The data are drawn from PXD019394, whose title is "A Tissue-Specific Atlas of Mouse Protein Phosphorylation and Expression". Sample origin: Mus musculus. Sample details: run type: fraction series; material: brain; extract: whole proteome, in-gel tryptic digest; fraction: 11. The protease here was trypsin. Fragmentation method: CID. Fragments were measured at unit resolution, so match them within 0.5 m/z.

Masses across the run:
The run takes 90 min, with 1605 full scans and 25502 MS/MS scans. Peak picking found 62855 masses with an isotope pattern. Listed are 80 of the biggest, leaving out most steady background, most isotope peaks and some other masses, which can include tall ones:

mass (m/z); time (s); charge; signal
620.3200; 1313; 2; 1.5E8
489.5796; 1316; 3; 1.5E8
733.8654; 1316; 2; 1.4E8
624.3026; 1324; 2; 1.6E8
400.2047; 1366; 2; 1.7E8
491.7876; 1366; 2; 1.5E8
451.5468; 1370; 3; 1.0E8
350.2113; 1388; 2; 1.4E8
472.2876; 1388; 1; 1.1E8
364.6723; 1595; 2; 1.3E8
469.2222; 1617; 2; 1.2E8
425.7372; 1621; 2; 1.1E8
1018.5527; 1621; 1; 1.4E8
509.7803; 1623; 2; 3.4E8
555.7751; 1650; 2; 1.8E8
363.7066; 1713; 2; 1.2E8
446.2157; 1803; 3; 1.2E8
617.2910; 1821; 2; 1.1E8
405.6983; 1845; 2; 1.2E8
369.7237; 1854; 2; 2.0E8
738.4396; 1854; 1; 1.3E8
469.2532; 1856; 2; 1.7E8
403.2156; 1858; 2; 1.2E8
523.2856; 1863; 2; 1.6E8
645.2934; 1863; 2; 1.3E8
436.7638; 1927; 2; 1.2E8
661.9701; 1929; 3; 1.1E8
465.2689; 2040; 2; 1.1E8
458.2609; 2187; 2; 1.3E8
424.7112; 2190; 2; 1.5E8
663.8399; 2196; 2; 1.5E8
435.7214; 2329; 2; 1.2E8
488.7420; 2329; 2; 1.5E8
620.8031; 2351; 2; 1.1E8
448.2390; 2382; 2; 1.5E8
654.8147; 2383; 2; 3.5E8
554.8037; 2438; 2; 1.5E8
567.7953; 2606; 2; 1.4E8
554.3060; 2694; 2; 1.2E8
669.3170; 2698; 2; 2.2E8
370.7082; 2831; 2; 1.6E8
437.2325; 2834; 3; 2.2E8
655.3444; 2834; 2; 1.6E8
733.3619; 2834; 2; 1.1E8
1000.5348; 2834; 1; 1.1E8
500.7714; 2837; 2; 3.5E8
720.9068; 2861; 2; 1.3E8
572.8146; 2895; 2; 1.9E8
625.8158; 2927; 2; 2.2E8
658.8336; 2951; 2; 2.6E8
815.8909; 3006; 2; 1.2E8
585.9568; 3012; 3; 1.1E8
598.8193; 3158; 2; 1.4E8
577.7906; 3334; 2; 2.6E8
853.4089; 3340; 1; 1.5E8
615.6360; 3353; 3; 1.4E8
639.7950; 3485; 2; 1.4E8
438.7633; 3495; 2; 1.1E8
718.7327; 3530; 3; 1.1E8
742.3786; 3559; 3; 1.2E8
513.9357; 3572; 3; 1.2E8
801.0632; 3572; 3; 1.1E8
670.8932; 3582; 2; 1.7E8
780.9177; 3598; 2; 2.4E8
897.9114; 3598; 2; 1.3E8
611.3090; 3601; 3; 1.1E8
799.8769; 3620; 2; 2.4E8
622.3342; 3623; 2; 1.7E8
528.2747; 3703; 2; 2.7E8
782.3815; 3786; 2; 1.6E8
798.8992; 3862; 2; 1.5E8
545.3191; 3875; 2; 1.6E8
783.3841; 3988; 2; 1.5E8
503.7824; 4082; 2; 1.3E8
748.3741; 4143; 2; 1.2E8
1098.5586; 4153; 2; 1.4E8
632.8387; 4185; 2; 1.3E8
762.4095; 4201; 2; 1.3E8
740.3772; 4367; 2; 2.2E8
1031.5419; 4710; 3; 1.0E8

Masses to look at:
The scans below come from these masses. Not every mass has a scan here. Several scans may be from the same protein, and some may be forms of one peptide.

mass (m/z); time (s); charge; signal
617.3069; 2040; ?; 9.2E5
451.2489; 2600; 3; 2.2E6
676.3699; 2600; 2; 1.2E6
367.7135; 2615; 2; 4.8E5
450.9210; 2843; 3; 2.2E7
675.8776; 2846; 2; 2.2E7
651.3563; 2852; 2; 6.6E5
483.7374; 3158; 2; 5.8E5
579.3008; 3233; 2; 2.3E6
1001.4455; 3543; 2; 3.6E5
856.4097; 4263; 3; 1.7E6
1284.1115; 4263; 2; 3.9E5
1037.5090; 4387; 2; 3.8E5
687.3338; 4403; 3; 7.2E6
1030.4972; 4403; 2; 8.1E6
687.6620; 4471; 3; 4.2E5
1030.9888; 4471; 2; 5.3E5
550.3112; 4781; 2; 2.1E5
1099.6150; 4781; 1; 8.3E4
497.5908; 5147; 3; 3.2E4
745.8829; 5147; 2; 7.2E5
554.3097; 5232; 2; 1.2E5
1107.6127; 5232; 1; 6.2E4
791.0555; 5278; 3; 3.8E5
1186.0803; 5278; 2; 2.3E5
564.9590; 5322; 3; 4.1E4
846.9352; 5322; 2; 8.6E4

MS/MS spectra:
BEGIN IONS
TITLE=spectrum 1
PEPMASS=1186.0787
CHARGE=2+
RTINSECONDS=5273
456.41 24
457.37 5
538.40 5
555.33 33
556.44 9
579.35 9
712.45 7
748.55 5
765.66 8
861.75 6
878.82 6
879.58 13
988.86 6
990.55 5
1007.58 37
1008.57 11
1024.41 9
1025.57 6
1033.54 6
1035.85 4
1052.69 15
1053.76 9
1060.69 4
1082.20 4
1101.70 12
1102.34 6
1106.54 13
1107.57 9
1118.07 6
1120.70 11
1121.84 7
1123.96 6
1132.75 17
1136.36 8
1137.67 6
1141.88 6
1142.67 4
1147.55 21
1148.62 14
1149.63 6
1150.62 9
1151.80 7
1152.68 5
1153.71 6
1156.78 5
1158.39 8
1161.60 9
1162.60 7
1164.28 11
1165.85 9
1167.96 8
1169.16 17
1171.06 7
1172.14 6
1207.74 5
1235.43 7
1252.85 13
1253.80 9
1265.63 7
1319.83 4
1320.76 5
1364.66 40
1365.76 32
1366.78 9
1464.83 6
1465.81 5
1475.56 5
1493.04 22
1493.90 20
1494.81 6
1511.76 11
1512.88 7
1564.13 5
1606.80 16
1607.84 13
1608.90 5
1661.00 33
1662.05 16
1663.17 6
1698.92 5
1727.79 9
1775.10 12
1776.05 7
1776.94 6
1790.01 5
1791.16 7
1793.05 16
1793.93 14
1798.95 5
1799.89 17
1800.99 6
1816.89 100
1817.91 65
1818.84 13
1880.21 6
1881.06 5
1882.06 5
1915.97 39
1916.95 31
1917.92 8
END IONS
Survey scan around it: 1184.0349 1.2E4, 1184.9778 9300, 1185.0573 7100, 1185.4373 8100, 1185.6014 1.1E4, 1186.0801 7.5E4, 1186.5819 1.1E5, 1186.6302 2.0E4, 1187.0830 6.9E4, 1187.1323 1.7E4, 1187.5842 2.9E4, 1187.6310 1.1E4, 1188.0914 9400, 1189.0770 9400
Identified fragments:
456.41 → b4
457.37 → b4 M+1
538.40 → b5-NH3
555.33 → b5
556.44 → b5 M+1
579.35 → y6
748.55 → b7-NH3
765.66 → b7
861.75 → b8-NH3
879.58 → y9
1007.58 → y10 or b9
1106.54 → y11
1107.57 → y11 M+1
1265.63 → b11
1364.66 → y13
1365.76 → y13 M+1
1464.83 → a13
1493.04 → b13
1606.80 → y15
1607.84 → y15 M+1
1775.10 → b16-H2O
1793.05 → b16
1793.93 → b16 M+1
1798.95 → y17-H2O
1799.89 → y17-NH3
1800.99 → y17-NH3 M+1
1816.89 → y17
1817.91 → y17 M+1
1880.21 → b17
1881.06 → b17 M+1
1915.97 → y18
1916.95 → y18 M+1
Top candidate: DNLIVPILEEEVQNSVSGESEA (near certain, 99%)
From: MOB-like protein phocein (Mob4, Q6PEB6)

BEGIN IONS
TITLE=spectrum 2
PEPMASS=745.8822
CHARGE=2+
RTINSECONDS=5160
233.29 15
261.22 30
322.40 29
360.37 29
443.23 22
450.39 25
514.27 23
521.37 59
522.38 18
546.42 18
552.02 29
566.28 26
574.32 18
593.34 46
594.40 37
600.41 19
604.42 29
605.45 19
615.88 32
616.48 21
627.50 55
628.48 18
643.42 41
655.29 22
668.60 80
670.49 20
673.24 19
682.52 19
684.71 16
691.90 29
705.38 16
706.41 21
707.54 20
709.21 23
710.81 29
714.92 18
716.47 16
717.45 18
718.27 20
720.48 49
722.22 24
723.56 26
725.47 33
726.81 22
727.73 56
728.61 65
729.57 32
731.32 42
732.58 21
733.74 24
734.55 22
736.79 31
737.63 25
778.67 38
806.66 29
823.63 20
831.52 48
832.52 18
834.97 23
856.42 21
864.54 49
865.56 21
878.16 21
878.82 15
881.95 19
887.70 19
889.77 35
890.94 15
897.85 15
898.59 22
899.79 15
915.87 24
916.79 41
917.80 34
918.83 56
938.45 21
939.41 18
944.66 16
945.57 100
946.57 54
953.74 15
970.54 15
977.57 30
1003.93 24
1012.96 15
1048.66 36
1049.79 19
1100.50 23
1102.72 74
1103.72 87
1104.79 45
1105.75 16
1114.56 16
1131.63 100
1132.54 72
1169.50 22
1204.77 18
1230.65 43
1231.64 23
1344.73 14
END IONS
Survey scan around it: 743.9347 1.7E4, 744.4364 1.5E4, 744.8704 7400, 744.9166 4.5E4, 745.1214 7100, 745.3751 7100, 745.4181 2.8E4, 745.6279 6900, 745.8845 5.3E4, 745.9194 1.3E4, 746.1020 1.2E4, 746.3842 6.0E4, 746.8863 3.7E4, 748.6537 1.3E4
Identified fragments:
233.29 → a2
261.22 → b2
322.40 → y2
360.37 → b3
450.39 → y3
521.37 → y4
522.38 → y4 M+1
546.42 → b4
615.88 → y9++
668.60 → y5
736.79 → p-H2O++
823.63 → b6
831.52 → y6
832.52 → y6 M+1
945.57 → y7
946.57 → y7 M+1
970.54 → b7
1114.56 → y8-NH3
1131.63 → y8
1132.54 → y8 M+1
1230.65 → y9
1231.64 → y9 M+1
Top candidate: FLVWNYFAQFR (near certain, 99%)
From: Uncharacterized protein (2310061I04Rik, Q3UM69)

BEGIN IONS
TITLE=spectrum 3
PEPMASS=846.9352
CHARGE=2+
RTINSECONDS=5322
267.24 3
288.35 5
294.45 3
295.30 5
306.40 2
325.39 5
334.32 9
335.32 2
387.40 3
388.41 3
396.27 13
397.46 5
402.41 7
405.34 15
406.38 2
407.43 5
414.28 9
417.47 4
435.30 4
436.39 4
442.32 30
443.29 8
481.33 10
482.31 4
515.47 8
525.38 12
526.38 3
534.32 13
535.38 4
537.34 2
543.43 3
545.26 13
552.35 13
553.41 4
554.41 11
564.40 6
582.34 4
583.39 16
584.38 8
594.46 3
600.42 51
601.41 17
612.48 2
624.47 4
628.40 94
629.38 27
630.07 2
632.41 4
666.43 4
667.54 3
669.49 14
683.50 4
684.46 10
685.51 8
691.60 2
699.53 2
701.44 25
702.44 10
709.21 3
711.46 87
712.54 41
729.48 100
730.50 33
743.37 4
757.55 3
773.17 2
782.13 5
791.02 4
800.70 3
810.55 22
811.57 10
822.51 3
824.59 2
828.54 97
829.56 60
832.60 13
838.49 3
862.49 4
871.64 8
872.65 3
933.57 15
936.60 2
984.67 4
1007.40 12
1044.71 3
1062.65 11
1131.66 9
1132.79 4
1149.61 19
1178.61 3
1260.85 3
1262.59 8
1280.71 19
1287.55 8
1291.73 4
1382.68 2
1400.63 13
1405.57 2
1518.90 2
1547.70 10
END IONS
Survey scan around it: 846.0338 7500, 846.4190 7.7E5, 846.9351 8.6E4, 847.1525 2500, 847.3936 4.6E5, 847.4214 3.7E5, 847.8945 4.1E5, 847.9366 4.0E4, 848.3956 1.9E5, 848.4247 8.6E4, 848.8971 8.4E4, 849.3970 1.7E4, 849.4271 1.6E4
Identified fragments:
288.35 → y2
334.32 → b3
402.41 → y3
405.34 → a4
515.47 → y4
534.32 → a5
628.40 → y5
629.38 → y5 M+1
709.21 → b6
757.55 → y6
822.51 → b7
871.64 → y7
872.65 → y7 M+1
936.60 → b8
984.67 → y8
1131.66 → y9
1132.79 → y9 M+1
1178.61 → b10
1291.73 → b11
1405.57 → b12
1518.90 → b13
Top candidate: SMDVEFINEILNIR (near certain, 99%)
From: Uncharacterized protein (2310061I04Rik, Q3UM69)

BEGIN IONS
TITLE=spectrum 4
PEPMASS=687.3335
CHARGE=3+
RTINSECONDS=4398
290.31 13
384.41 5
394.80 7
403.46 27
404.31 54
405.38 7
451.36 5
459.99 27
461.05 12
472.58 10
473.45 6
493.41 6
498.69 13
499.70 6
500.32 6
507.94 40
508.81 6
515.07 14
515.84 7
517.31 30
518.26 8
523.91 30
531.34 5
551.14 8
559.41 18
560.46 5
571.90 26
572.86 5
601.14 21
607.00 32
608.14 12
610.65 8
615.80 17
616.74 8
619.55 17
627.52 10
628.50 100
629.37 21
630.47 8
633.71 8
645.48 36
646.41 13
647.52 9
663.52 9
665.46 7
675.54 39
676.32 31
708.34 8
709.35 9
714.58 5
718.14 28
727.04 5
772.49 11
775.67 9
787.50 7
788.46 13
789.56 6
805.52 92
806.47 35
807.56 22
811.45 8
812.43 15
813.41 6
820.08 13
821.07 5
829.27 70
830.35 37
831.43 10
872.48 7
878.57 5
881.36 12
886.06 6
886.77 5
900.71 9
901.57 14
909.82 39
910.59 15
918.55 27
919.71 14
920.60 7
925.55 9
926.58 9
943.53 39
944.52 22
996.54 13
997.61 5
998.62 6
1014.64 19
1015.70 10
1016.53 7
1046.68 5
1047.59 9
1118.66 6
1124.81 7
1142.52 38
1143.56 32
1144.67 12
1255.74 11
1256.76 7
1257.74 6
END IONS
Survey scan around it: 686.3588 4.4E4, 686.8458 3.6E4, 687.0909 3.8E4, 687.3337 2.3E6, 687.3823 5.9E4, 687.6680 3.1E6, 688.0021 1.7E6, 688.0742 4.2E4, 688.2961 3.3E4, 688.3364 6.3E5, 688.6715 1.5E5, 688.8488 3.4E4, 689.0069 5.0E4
Identified fragments:
290.31 → y2
403.46 → y6++
404.31 → y3
405.38 → y3 M+1
459.99 → y7++
472.58 → b9++
493.41 → b5-H2O
500.32 → y4-NH3
507.94 → b10++
517.31 → y4
518.26 → y4 M+1
523.91 → y8++
559.41 → y9++
571.90 → b11++
615.80 → y10++
619.55 → b12-H2O++
628.50 → b12++
645.48 → y5
646.41 → y5 M+1
665.46 → b7-H2O
708.34 → b13++
718.14 → y12++
772.49 → b14++
775.67 → y13++
787.50 → y6-H2O
788.46 → y6-NH3
789.56 → y6-NH3 M+1
805.52 → y6
806.47 → y6 M+1
812.43 → b8-H2O
820.08 → b15-H2O++
829.27 → b15++
881.36 → y15++
886.06 → b16++
909.82 → y16++
918.55 → y7
919.71 → y7 M+1
925.55 → b9-H2O
943.53 → b9 or b17++
996.54 → b10-H2O
997.61 → b10-H2O M+1
1014.64 → b10
1015.70 → b10 M+1
1046.68 → y8
1142.52 → b11
1143.56 → b11 M+1
1255.74 → b12
1256.76 → b12 M+1
Top candidate: EIGPNDGFLAQLC[+57.0215]QLNDR (near certain, 99%)
From: Dual specificity protein phosphatase 3 (Dusp3, Q9D7X3)

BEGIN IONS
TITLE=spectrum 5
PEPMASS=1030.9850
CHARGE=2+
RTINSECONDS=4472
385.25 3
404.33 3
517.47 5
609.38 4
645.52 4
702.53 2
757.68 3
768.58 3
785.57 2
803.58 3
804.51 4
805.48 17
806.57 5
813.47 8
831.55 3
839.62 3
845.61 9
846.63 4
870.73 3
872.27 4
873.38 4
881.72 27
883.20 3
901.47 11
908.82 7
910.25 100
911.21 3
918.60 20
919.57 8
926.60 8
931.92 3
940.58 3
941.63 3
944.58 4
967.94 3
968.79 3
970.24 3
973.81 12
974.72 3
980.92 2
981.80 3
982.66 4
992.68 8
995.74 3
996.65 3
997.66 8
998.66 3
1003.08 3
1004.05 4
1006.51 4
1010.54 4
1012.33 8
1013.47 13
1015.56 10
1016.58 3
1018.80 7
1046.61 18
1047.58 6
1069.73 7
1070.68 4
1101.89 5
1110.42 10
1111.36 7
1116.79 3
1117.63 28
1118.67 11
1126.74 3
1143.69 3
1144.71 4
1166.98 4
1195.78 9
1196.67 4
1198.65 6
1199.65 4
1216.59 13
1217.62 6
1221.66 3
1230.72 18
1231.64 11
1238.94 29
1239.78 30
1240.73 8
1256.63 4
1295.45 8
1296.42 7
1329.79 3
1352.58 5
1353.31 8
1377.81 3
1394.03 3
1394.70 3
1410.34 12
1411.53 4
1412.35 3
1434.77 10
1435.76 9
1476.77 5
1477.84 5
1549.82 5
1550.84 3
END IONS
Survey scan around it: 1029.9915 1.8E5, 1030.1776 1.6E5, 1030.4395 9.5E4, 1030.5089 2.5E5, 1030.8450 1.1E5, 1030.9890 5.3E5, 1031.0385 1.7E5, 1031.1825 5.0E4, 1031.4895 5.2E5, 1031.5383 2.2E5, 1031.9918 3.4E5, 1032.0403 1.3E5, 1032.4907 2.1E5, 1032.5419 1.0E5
Against scan 4, the neutral mass is about 0.98 Da heavier. The peaks in common include that scan's y3, y4, y5, y6, y7, y8, y15++ and y16++.
Identified fragments:
404.33 → y3
517.47 → y4
609.38 → b6-H2O
645.52 → y5
805.48 → y6
806.57 → y6 M+1
813.47 → b8-H2O
831.55 → b8
881.72 → y15++
901.47 → y7-NH3
910.25 → y16++
918.60 → y7
919.57 → y7 M+1
926.60 → b9-H2O
944.58 → b9
1015.56 → b10
1016.58 → b10 M+1
1046.61 → y8
1047.58 → y8 M+1
1117.63 → y9
1118.67 → y9 M+1
1143.69 → b11
1230.72 → y10
1231.64 → y10 M+1
1239.78 → b12-NH3
1240.73 → b12-NH3 M+1
1256.63 → b12
1377.81 → y11
1434.77 → y12
1435.76 → y12 M+1
1549.82 → y13
1550.84 → y13 M+1
Top candidate: EIGPN[+0.9840]DGFLAQLC[+57.0215]QLNDR (very likely, 95%)
From: Dual specificity protein phosphatase 3 (Dusp3, Q9D7X3)

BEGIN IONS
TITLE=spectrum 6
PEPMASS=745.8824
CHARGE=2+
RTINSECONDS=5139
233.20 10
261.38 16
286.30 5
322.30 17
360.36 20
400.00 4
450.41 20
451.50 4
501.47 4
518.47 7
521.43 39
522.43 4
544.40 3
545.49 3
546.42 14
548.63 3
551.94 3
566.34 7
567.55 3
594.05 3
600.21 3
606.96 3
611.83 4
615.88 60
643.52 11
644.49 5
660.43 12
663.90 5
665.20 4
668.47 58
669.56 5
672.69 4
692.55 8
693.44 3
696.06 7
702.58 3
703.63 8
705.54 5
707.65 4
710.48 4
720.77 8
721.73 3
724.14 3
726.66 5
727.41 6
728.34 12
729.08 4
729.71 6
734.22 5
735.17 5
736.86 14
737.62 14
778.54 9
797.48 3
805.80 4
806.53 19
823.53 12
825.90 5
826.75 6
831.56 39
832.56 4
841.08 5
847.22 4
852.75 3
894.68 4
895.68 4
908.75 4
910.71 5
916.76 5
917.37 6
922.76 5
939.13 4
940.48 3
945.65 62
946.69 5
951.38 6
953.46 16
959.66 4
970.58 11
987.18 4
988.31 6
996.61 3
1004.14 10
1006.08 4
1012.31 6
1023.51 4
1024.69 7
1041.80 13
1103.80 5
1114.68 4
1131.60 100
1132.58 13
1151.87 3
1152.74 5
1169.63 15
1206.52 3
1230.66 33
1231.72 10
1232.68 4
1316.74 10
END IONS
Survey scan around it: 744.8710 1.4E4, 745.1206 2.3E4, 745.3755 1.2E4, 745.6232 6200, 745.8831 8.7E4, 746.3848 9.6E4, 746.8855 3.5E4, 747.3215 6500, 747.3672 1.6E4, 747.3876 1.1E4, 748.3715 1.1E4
Same precursor as scan 2 and at about the same time. Shared peaks include scan 2's y3, y4, y5, y6, y7, y8, y9 and y9++.
Identified fragments:
233.20 → a2
261.38 → b2
322.30 → y2
360.36 → b3
450.41 → y3
451.50 → y3 M+1
518.47 → a4
521.43 → y4
522.43 → y4 M+1
546.42 → b4
615.88 → y9++
643.52 → b5-NH3
644.49 → b5-NH3 M+1
660.43 → b5
668.47 → y5
669.56 → y5 M+1
736.86 → p-H2O++
806.53 → b6-NH3
823.53 → b6
831.56 → y6
832.56 → y6 M+1
945.65 → y7
946.69 → y7 M+1
970.58 → b7
1024.69 → b8-NH3
1114.68 → y8-NH3
1131.60 → y8
1132.58 → y8 M+1
1152.74 → b9-NH3
1169.63 → b9
1230.66 → y9
1231.72 → y9 M+1
1316.74 → b10
Top candidate: FLVWNYFAQFR (near certain, 99%)
From: Uncharacterized protein (2310061I04Rik, Q3UM69)

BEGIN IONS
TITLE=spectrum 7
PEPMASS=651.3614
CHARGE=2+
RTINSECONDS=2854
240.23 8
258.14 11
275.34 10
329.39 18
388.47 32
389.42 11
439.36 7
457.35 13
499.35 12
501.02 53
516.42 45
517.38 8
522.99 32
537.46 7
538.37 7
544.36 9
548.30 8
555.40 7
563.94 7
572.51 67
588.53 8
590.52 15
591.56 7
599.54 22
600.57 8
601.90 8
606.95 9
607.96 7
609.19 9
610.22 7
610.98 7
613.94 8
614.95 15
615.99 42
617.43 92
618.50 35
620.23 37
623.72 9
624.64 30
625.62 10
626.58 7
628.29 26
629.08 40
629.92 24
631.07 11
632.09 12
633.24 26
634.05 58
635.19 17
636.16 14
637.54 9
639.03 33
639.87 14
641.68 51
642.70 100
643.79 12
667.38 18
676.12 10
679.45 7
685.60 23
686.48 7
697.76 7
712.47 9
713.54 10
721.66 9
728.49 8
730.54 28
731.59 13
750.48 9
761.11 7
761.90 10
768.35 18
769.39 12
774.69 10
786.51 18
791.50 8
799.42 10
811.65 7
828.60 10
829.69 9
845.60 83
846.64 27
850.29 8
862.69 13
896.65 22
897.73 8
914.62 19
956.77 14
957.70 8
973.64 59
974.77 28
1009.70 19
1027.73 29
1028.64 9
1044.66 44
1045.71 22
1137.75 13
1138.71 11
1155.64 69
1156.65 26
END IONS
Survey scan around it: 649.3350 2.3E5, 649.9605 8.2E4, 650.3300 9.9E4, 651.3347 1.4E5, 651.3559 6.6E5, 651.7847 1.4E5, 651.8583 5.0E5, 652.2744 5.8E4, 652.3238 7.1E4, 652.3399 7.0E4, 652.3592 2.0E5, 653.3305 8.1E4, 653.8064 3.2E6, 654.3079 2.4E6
Identified fragments:
240.23 → b3-H2O
275.34 → y2
329.39 → b4
388.47 → y3
389.42 → y3 M+1
439.36 → b5-H2O
457.35 → b5
499.35 → y4-NH3
516.42 → y4
517.38 → y4 M+1
522.99 → y9++
555.40 → b6-NH3
572.51 → y10++
615.99 → y11++
617.43 → y5
618.50 → y5 M+1
642.70 → p-H2O++
667.38 → b7-H2O
713.54 → y6-NH3
730.54 → y6
731.59 → y6 M+1
786.51 → b8
845.60 → y7
846.64 → y7 M+1
914.62 → b9
973.64 → y8
974.77 → y8 M+1
1009.70 → b10-H2O
1027.73 → b10
1028.64 → b10 M+1
1044.66 → y9
1045.71 → y9 M+1
1137.75 → b11-H2O
1155.64 → b11
1156.65 → b11 M+1
Top candidate: ASVAQDITQLQK (near certain, 99%)
From: Dual specificity protein phosphatase 3 (Dusp3, Q9D7X3)

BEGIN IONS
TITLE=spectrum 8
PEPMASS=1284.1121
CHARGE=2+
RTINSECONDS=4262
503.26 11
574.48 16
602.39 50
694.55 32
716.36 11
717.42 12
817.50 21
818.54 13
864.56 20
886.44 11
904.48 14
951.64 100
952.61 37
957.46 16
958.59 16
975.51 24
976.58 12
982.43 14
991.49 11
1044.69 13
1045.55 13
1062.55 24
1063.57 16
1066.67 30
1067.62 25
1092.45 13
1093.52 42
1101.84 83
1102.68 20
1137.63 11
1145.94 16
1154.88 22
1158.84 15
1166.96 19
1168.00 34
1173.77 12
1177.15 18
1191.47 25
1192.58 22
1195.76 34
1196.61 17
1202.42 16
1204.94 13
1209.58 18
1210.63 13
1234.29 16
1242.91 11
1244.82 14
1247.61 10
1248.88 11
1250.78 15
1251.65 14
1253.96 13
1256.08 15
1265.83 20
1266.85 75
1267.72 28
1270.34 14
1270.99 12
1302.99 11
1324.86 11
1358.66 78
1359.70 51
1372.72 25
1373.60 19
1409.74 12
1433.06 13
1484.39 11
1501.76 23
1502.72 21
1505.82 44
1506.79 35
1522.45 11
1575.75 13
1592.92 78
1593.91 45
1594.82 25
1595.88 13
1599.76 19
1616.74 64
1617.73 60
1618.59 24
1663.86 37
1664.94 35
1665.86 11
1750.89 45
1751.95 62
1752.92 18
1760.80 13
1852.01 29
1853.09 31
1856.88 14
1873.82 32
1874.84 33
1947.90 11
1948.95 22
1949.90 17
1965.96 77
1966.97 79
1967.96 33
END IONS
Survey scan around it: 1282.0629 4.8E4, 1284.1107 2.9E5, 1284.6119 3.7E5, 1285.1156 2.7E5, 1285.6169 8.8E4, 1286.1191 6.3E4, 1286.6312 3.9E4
Identified fragments:
503.26 → b4
602.39 → b5
694.55 → y6
716.36 → b6
817.50 → b7
818.54 → b7 M+1
864.56 → y8
886.44 → b8-H2O
904.48 → b8
951.64 → y9
952.61 → y9 M+1
957.46 → b9-H2O
975.51 → b9
976.58 → b9 M+1
1045.55 → b10-NH3
1062.55 → b10
1063.57 → b10 M+1
1066.67 → y10
1067.62 → y10 M+1
1101.84 → y20++
1195.76 → y11
1196.61 → y11 M+1
1209.58 → b11
1210.63 → b11 M+1
1358.66 → y12
1359.70 → y12 M+1
1372.72 → b12
1373.60 → b12 M+1
1501.76 → b13
1502.72 → b13 M+1
1505.82 → y13
1506.79 → y13 M+1
1592.92 → y14
1593.91 → y14 M+1
1599.76 → b14-NH3
1616.74 → b14
1617.73 → b14 M+1
1663.86 → y15
1664.94 → y15 M+1
1750.89 → y16
1760.80 → b16
1852.01 → y17
1853.09 → y17 M+1
1856.88 → b17-NH3
1873.82 → b17
1874.84 → b17 M+1
1948.95 → y18-NH3
1949.90 → y18-NH3 M+1
1965.96 → y18
1966.97 → y18 M+1
Top candidate: SFMHVNTSASFYEDSGITYLGIK (near certain, 99%)
From: Dual specificity protein phosphatase 3 (Dusp3, Q9D7X3)

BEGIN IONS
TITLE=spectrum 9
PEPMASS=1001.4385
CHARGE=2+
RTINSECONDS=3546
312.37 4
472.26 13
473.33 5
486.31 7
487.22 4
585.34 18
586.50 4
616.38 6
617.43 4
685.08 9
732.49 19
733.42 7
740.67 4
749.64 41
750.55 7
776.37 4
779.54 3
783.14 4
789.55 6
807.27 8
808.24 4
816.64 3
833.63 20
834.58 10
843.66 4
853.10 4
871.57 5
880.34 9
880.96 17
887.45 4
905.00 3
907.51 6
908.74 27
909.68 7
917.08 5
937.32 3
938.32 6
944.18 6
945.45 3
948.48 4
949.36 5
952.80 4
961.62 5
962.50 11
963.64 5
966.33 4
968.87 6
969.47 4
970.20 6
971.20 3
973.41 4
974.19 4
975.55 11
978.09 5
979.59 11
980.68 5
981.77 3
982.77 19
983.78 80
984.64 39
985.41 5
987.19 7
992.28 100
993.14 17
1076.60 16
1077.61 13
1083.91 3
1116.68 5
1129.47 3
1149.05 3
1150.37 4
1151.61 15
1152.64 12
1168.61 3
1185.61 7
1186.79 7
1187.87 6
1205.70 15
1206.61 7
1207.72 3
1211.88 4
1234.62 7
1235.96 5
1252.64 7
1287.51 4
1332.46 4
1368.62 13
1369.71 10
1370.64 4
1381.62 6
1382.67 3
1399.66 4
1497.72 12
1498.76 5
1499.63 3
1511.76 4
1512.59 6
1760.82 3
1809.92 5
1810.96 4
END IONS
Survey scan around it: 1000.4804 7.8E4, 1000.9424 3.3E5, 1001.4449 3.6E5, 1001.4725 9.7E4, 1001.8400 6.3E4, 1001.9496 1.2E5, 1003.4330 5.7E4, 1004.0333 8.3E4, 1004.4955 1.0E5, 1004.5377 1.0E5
Identified fragments:
312.37 → y2
472.26 → y3
473.33 → y3 M+1
486.31 → b4-H2O
585.34 → y4
586.50 → y4 M+1
616.38 → b5-NH3
732.49 → y5
733.42 → y5 M+1
749.64 → y11++
779.54 → b6-NH3
833.63 → y6
834.58 → y6 M+1
880.96 → y13++
907.51 → b7-H2O
945.45 → y7-NH3
962.50 → y7
963.64 → y7 M+1
992.28 → p-H2O++
1151.61 → b9-H2O
1252.64 → b10-H2O
1399.66 → b11-H2O
1760.82 → y13
1809.92 → b14-H2O
Top candidate: QIFDEYEN[+0.9840]ETFLC[+57.0215]HR (likely, 70%); alternatively QIFDEYENETFLC[+57.0215]HR via the M+1 peak (long shot, 10%); alternatively Q[+0.9840]IFDEYENETFLC[+57.0215]HR (long shot, 5%)
From: MOB-like protein phocein (Mob4, Q6PEB6)

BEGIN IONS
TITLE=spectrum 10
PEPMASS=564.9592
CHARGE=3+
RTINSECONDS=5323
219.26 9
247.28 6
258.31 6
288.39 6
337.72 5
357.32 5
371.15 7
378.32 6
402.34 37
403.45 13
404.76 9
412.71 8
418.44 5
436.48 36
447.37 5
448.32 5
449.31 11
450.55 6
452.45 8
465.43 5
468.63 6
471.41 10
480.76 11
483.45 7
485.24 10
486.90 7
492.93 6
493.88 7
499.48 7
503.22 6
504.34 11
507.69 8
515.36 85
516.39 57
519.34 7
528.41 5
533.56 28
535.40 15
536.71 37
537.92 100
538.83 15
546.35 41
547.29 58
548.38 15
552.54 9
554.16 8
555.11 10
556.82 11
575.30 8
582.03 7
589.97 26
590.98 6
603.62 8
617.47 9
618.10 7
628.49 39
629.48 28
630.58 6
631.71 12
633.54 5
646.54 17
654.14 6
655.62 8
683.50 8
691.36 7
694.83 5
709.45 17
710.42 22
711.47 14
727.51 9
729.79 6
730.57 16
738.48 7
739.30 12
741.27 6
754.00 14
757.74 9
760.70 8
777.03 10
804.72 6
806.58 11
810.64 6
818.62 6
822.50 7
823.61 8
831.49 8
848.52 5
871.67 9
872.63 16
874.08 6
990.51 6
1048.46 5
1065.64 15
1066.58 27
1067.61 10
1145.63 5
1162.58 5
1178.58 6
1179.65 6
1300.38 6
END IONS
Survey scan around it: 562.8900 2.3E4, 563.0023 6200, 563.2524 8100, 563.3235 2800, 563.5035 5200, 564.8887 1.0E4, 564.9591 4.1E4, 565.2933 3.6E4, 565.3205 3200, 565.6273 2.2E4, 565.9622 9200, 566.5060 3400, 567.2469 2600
Same neutral mass as scan 3, in a different charge state and at about the same time. The peaks in common include scan 3's b7, b10, y2, y3, y4, y5, y6 and y7.
Identified fragments:
219.26 → b2
288.39 → y2
402.34 → y3
403.45 → y3 M+1
436.48 → y7++
492.93 → y8++
515.36 → y4
533.56 → b9++
589.97 → b10++
628.49 → y5
646.54 → b11++
691.36 → b6-H2O
709.45 → b6
757.74 → y6
822.50 → b7
871.67 → y7
1065.64 → b9
1178.58 → b10
1179.65 → b10 M+1
Top candidate: SMDVEFINEILNIR (near certain, 99%)
From: Uncharacterized protein (2310061I04Rik, Q3UM69)

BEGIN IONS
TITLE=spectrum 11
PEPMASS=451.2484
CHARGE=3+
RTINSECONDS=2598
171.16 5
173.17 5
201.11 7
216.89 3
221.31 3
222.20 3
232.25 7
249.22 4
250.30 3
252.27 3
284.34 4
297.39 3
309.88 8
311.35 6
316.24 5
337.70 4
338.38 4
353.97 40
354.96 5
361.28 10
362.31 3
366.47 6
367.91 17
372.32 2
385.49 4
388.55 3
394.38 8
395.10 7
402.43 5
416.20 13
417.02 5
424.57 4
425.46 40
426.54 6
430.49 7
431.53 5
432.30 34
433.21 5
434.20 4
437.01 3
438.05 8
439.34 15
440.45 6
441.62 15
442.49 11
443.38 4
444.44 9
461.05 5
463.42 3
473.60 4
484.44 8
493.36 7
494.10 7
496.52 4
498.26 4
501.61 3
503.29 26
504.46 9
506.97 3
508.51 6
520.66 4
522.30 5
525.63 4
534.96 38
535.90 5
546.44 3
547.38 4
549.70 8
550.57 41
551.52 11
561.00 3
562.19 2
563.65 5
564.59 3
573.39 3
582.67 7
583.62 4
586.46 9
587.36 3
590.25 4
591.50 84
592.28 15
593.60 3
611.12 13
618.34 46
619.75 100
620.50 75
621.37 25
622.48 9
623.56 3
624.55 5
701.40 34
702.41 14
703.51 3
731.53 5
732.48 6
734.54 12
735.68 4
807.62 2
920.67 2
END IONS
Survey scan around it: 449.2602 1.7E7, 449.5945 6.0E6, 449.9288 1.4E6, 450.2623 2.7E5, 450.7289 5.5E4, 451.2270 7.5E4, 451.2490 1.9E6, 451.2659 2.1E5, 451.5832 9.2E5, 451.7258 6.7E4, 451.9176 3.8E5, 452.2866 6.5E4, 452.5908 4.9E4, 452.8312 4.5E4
Identified fragments:
171.16 → b2
232.25 → y2
284.34 → b3
361.28 → y3
362.31 → y3 M+1
367.91 → b7++
416.20 → y8++ or b8-H2O++
425.46 → b8++
432.30 → y4
433.21 → y4 M+1
503.29 → y5
504.46 → y5 M+1
522.30 → b5
534.96 → y10++
591.50 → y11++
611.12 → y12-H2O++
618.34 → y6
619.75 → y12++
734.54 → b7
735.68 → b7 M+1
920.67 → b9
Top candidate: LGITHVLN[+0.9840]AAEGR (near certain, 99%)
From: Dual specificity protein phosphatase 3 (Dusp3, Q9D7X3)

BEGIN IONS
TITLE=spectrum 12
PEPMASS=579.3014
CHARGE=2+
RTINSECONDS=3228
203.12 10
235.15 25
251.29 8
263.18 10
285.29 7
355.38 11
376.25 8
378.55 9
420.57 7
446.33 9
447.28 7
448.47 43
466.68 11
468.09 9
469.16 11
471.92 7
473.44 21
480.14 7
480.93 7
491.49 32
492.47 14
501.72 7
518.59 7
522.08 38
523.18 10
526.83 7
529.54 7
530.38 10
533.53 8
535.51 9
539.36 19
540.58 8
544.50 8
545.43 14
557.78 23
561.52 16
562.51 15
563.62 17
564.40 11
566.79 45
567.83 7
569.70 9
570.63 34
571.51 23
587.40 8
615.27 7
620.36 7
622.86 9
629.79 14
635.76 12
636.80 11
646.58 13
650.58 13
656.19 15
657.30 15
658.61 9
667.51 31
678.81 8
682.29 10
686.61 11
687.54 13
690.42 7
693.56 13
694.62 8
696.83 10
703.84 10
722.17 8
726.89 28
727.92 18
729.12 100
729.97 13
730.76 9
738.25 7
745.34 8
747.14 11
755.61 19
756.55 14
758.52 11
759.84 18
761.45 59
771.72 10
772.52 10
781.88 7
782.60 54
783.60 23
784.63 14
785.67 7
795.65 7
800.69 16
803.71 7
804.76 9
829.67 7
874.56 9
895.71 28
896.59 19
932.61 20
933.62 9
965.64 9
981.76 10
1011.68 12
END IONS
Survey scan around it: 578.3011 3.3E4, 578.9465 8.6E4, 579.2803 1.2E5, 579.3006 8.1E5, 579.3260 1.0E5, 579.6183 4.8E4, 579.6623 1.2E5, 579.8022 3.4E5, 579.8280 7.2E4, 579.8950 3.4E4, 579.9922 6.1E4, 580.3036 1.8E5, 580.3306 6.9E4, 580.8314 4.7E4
Identified fragments:
235.15 → a2
263.18 → b2
355.38 → y3
376.25 → b3
448.47 → y8++
473.44 → b4-H2O
491.49 → b4
522.08 → y9++
539.36 → y5
570.63 → p-H2O++
667.51 → y6
690.42 → b6
782.60 → y7
783.60 → y7 M+1
803.71 → b7
874.56 → b8
895.71 → y8
896.59 → y8 M+1
1011.68 → b9
Top candidate: DFIDQALAHK (near certain, 99%)
From: Dual specificity protein phosphatase 3 (Dusp3, Q9D7X3)

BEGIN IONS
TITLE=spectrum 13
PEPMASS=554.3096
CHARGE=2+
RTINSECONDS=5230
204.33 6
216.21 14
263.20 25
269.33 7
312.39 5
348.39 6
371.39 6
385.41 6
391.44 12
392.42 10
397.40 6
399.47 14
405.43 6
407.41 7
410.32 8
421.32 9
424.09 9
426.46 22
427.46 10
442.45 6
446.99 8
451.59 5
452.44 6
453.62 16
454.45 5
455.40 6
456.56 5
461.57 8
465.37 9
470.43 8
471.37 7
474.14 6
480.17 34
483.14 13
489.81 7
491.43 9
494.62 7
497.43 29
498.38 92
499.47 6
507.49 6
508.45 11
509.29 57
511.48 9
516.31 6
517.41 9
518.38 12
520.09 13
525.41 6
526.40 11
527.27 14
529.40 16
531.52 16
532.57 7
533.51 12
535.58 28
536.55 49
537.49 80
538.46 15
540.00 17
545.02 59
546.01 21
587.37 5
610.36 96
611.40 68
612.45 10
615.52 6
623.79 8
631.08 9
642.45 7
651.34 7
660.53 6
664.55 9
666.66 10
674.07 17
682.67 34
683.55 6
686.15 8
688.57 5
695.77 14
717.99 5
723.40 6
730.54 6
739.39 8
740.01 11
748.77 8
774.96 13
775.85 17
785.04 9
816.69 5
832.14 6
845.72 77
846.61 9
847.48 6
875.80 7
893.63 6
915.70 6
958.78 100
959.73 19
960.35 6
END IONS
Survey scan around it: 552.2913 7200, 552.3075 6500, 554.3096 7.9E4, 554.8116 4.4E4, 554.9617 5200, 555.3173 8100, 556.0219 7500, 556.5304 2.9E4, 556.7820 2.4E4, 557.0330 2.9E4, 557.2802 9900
Identified fragments:
263.20 → y2
371.39 → a4
399.47 → b4
426.46 → y3
497.43 → y4
498.38 → b5
499.47 → b5 M+1
545.02 → p-H2O++
610.36 → y5
664.55 → b7-H2O
682.67 → b7
683.55 → b7 M+1
845.72 → b8
846.61 → b8 M+1
958.78 → b9
959.73 → b9 M+1
Top candidate: SPTLVIAYLM (near certain, 99%)
From: Dual specificity protein phosphatase 3 (Dusp3, Q9D7X3)

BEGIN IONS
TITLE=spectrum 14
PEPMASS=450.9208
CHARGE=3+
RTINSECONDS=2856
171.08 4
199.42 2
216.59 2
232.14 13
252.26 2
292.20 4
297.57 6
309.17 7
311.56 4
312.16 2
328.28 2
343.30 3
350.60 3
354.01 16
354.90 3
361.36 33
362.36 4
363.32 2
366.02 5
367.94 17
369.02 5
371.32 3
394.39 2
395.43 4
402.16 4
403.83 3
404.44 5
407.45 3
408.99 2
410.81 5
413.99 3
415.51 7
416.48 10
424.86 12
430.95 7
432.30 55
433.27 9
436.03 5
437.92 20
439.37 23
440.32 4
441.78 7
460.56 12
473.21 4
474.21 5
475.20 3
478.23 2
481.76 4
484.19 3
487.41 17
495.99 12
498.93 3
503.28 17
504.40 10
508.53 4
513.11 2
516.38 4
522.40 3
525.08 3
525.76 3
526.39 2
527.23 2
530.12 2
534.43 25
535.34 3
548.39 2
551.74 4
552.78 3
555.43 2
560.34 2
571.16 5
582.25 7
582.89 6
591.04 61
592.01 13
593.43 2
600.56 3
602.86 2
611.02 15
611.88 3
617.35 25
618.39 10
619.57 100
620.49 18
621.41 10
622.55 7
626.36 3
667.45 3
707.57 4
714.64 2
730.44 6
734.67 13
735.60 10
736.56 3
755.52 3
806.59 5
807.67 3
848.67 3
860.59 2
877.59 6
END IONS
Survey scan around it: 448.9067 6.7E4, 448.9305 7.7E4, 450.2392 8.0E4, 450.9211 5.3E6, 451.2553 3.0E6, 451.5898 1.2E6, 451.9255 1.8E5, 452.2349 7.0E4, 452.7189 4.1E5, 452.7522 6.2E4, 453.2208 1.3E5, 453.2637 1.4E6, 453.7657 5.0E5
Compared with scan 11, this peptide measures about 0.98 Da lighter. The peaks in common include scan 11's b5, b7++, y2, y3, y4, y5, y11++ and y12++.
Identified fragments:
171.08 → b2
232.14 → y2
361.36 → y3
362.36 → y3 M+1
367.94 → b7++
424.86 → b8++
432.30 → y4
433.27 → y4 M+1
460.56 → b9++
495.99 → b10++
503.28 → y5
522.40 → b5
534.43 → y10++
591.04 → y11++
617.35 → y6
618.39 → y6 M+1
619.57 → y12++
730.44 → y7
Top candidate: LGITHVLNAAEGR (near certain, 99%)
From: Dual specificity protein phosphatase 3 (Dusp3, Q9D7X3)

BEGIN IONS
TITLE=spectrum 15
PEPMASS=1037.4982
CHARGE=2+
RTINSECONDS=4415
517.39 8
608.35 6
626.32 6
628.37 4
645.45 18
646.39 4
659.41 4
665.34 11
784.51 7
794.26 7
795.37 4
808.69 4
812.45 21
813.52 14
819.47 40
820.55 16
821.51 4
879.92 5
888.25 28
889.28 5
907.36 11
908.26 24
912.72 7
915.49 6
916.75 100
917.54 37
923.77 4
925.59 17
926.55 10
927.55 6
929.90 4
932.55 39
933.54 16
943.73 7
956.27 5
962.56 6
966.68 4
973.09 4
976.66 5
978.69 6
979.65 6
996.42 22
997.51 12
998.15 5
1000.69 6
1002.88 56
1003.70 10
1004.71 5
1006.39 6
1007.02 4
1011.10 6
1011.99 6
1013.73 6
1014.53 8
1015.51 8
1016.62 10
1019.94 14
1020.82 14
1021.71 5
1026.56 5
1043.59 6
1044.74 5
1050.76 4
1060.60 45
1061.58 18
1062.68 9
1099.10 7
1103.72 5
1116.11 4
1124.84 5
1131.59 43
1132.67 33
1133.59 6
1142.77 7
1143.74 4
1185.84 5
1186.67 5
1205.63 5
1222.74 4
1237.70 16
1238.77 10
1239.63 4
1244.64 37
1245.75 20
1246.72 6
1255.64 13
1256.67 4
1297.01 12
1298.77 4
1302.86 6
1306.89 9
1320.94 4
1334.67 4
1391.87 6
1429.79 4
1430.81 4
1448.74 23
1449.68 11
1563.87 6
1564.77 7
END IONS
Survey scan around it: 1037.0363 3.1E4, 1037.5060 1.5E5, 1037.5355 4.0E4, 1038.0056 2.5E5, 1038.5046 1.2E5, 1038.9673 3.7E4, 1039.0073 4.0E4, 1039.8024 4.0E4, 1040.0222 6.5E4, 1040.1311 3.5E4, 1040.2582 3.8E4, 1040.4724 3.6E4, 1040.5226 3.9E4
Against scan 4, this peptide measures about 14.00 Da heavier. Recurring here: scan 4's b10, b12, y4 and y5. Shifted by that mass, divided by the ion's charge: that scan's y6 to 819.47, y7 to 932.55, y8 to 1060.60, y15++ to 888.25, y16++ to 916.75.
Identified fragments:
517.39 → y4
608.35 → b6-H2O
626.32 → b6
628.37 → y5-NH3
645.45 → y5
646.39 → y5 M+1
665.34 → b7-H2O
812.45 → b8-H2O
813.52 → b8-H2O M+1
819.47 → y6
820.55 → y6 M+1
888.25 → y15++
916.75 → y16++
932.55 → y7
933.54 → y7 M+1
1014.53 → b10
1043.59 → y8-NH3
1044.74 → y8-NH3 M+1
1060.60 → y8
1061.58 → y8 M+1
1131.59 → y9
1132.67 → y9 M+1
1237.70 → b12-H2O
1238.77 → b12-H2O M+1
1244.64 → y10
1245.75 → y10 M+1
1255.64 → b12
1256.67 → b12 M+1
1429.79 → b13
1448.74 → y12
1449.68 → y12 M+1
1563.87 → y13
Top candidate: EIGPNDGFLAQLC[+71.0371]QLNDR (very likely, 90%)
From: Dual specificity protein phosphatase 3 (Dusp3, Q9D7X3)

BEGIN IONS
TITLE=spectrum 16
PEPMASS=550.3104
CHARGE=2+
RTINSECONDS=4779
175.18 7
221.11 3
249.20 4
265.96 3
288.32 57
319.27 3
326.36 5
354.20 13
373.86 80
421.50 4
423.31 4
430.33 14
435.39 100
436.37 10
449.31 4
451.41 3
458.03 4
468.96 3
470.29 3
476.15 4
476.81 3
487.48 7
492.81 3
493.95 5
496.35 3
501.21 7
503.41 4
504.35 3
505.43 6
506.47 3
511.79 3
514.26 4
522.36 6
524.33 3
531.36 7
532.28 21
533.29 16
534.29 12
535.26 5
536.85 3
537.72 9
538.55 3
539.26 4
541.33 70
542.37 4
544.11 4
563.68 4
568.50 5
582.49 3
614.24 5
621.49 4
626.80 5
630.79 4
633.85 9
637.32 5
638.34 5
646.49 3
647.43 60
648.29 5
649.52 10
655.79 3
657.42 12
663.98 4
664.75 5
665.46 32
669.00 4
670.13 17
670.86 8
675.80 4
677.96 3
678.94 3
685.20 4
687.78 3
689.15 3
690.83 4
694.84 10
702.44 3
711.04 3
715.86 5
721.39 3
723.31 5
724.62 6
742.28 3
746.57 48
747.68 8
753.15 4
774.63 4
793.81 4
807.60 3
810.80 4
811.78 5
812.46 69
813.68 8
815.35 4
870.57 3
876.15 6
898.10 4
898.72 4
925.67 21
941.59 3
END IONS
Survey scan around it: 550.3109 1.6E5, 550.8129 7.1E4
Identified fragments:
175.18 → y1
288.32 → y2
326.36 → a3
354.20 → b3
373.86 → y6++
430.33 → y7++
435.39 → y3
436.37 → y3 M+1
451.41 → b4
541.33 → p-H2O++
647.43 → b6-H2O
648.29 → b6-H2O M+1
649.52 → y5
665.46 → b6
746.57 → y6
747.68 → y6 M+1
812.46 → b7
925.67 → b8
Top candidate: [-17.0265]-QELPTLFLR (very likely, 95%)
From: Uncharacterized protein (2310061I04Rik, Q3UM69)

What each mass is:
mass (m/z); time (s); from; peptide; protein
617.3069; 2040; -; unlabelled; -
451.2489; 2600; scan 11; LGITHVLN[+0.9840]AAEGR; Dusp3
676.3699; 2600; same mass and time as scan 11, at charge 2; LGITHVLN[+0.9840]AAEGR; Dusp3
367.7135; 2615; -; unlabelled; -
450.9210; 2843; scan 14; LGITHVLNAAEGR; Dusp3
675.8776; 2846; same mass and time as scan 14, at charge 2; LGITHVLNAAEGR; Dusp3
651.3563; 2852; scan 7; ASVAQDITQLQK; Dusp3
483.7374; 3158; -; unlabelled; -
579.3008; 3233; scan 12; DFIDQALAHK; Dusp3
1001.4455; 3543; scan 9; QIFDEYEN[+0.9840]ETFLC[+57.0215]HR (modification uncertain); Mob4
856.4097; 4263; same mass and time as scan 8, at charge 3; SFMHVNTSASFYEDSGITYLGIK; Dusp3
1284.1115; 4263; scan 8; SFMHVNTSASFYEDSGITYLGIK; Dusp3
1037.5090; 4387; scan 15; EIGPNDGFLAQLC[+71.0371]QLNDR; Dusp3
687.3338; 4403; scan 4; EIGPNDGFLAQLC[+57.0215]QLNDR; Dusp3
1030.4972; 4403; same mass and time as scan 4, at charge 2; EIGPNDGFLAQLC[+57.0215]QLNDR; Dusp3
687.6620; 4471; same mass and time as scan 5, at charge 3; EIGPN[+0.9840]DGFLAQLC[+57.0215]QLNDR; Dusp3
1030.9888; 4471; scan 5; EIGPN[+0.9840]DGFLAQLC[+57.0215]QLNDR; Dusp3
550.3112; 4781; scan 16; [-17.0265]-QELPTLFLR; Uncharacterized protein (Q3UM69)
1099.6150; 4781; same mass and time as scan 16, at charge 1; [-17.0265]-QELPTLFLR; Uncharacterized protein (Q3UM69)
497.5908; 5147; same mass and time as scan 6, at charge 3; FLVWNYFAQFR; Uncharacterized protein (Q3UM69)
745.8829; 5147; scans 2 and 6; FLVWNYFAQFR; Uncharacterized protein (Q3UM69)
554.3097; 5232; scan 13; SPTLVIAYLM; Dusp3
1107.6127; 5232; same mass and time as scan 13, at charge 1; SPTLVIAYLM; Dusp3
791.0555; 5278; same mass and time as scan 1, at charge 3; DNLIVPILEEEVQNSVSGESEA; Mob4
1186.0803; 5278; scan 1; DNLIVPILEEEVQNSVSGESEA; Mob4
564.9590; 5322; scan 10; SMDVEFINEILNIR; Uncharacterized protein (Q3UM69)
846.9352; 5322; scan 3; SMDVEFINEILNIR; Uncharacterized protein (Q3UM69)

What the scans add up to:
- Scans 1 and 9: 2 peptides of MOB-like protein phocein (Mob4, Q6PEB6). These scans cover residues 176-190 and 204-225 of its 225 residues.
- Scans 2, 3, 6, 10 and 16: 3 peptides of Uncharacterized protein (2310061I04Rik, Q3UM69). These scans cover residues 180-188, 196-209 and 225-235 of its 338 residues.
- Scans 4, 5, 7, 8, 11, 12, 13, 14 and 15: 6 peptides of Dual specificity protein phosphatase 3 (Dusp3, Q9D7X3). These scans cover residues 42-89, 107-116, 131-140 and 159-176 of its 185 residues.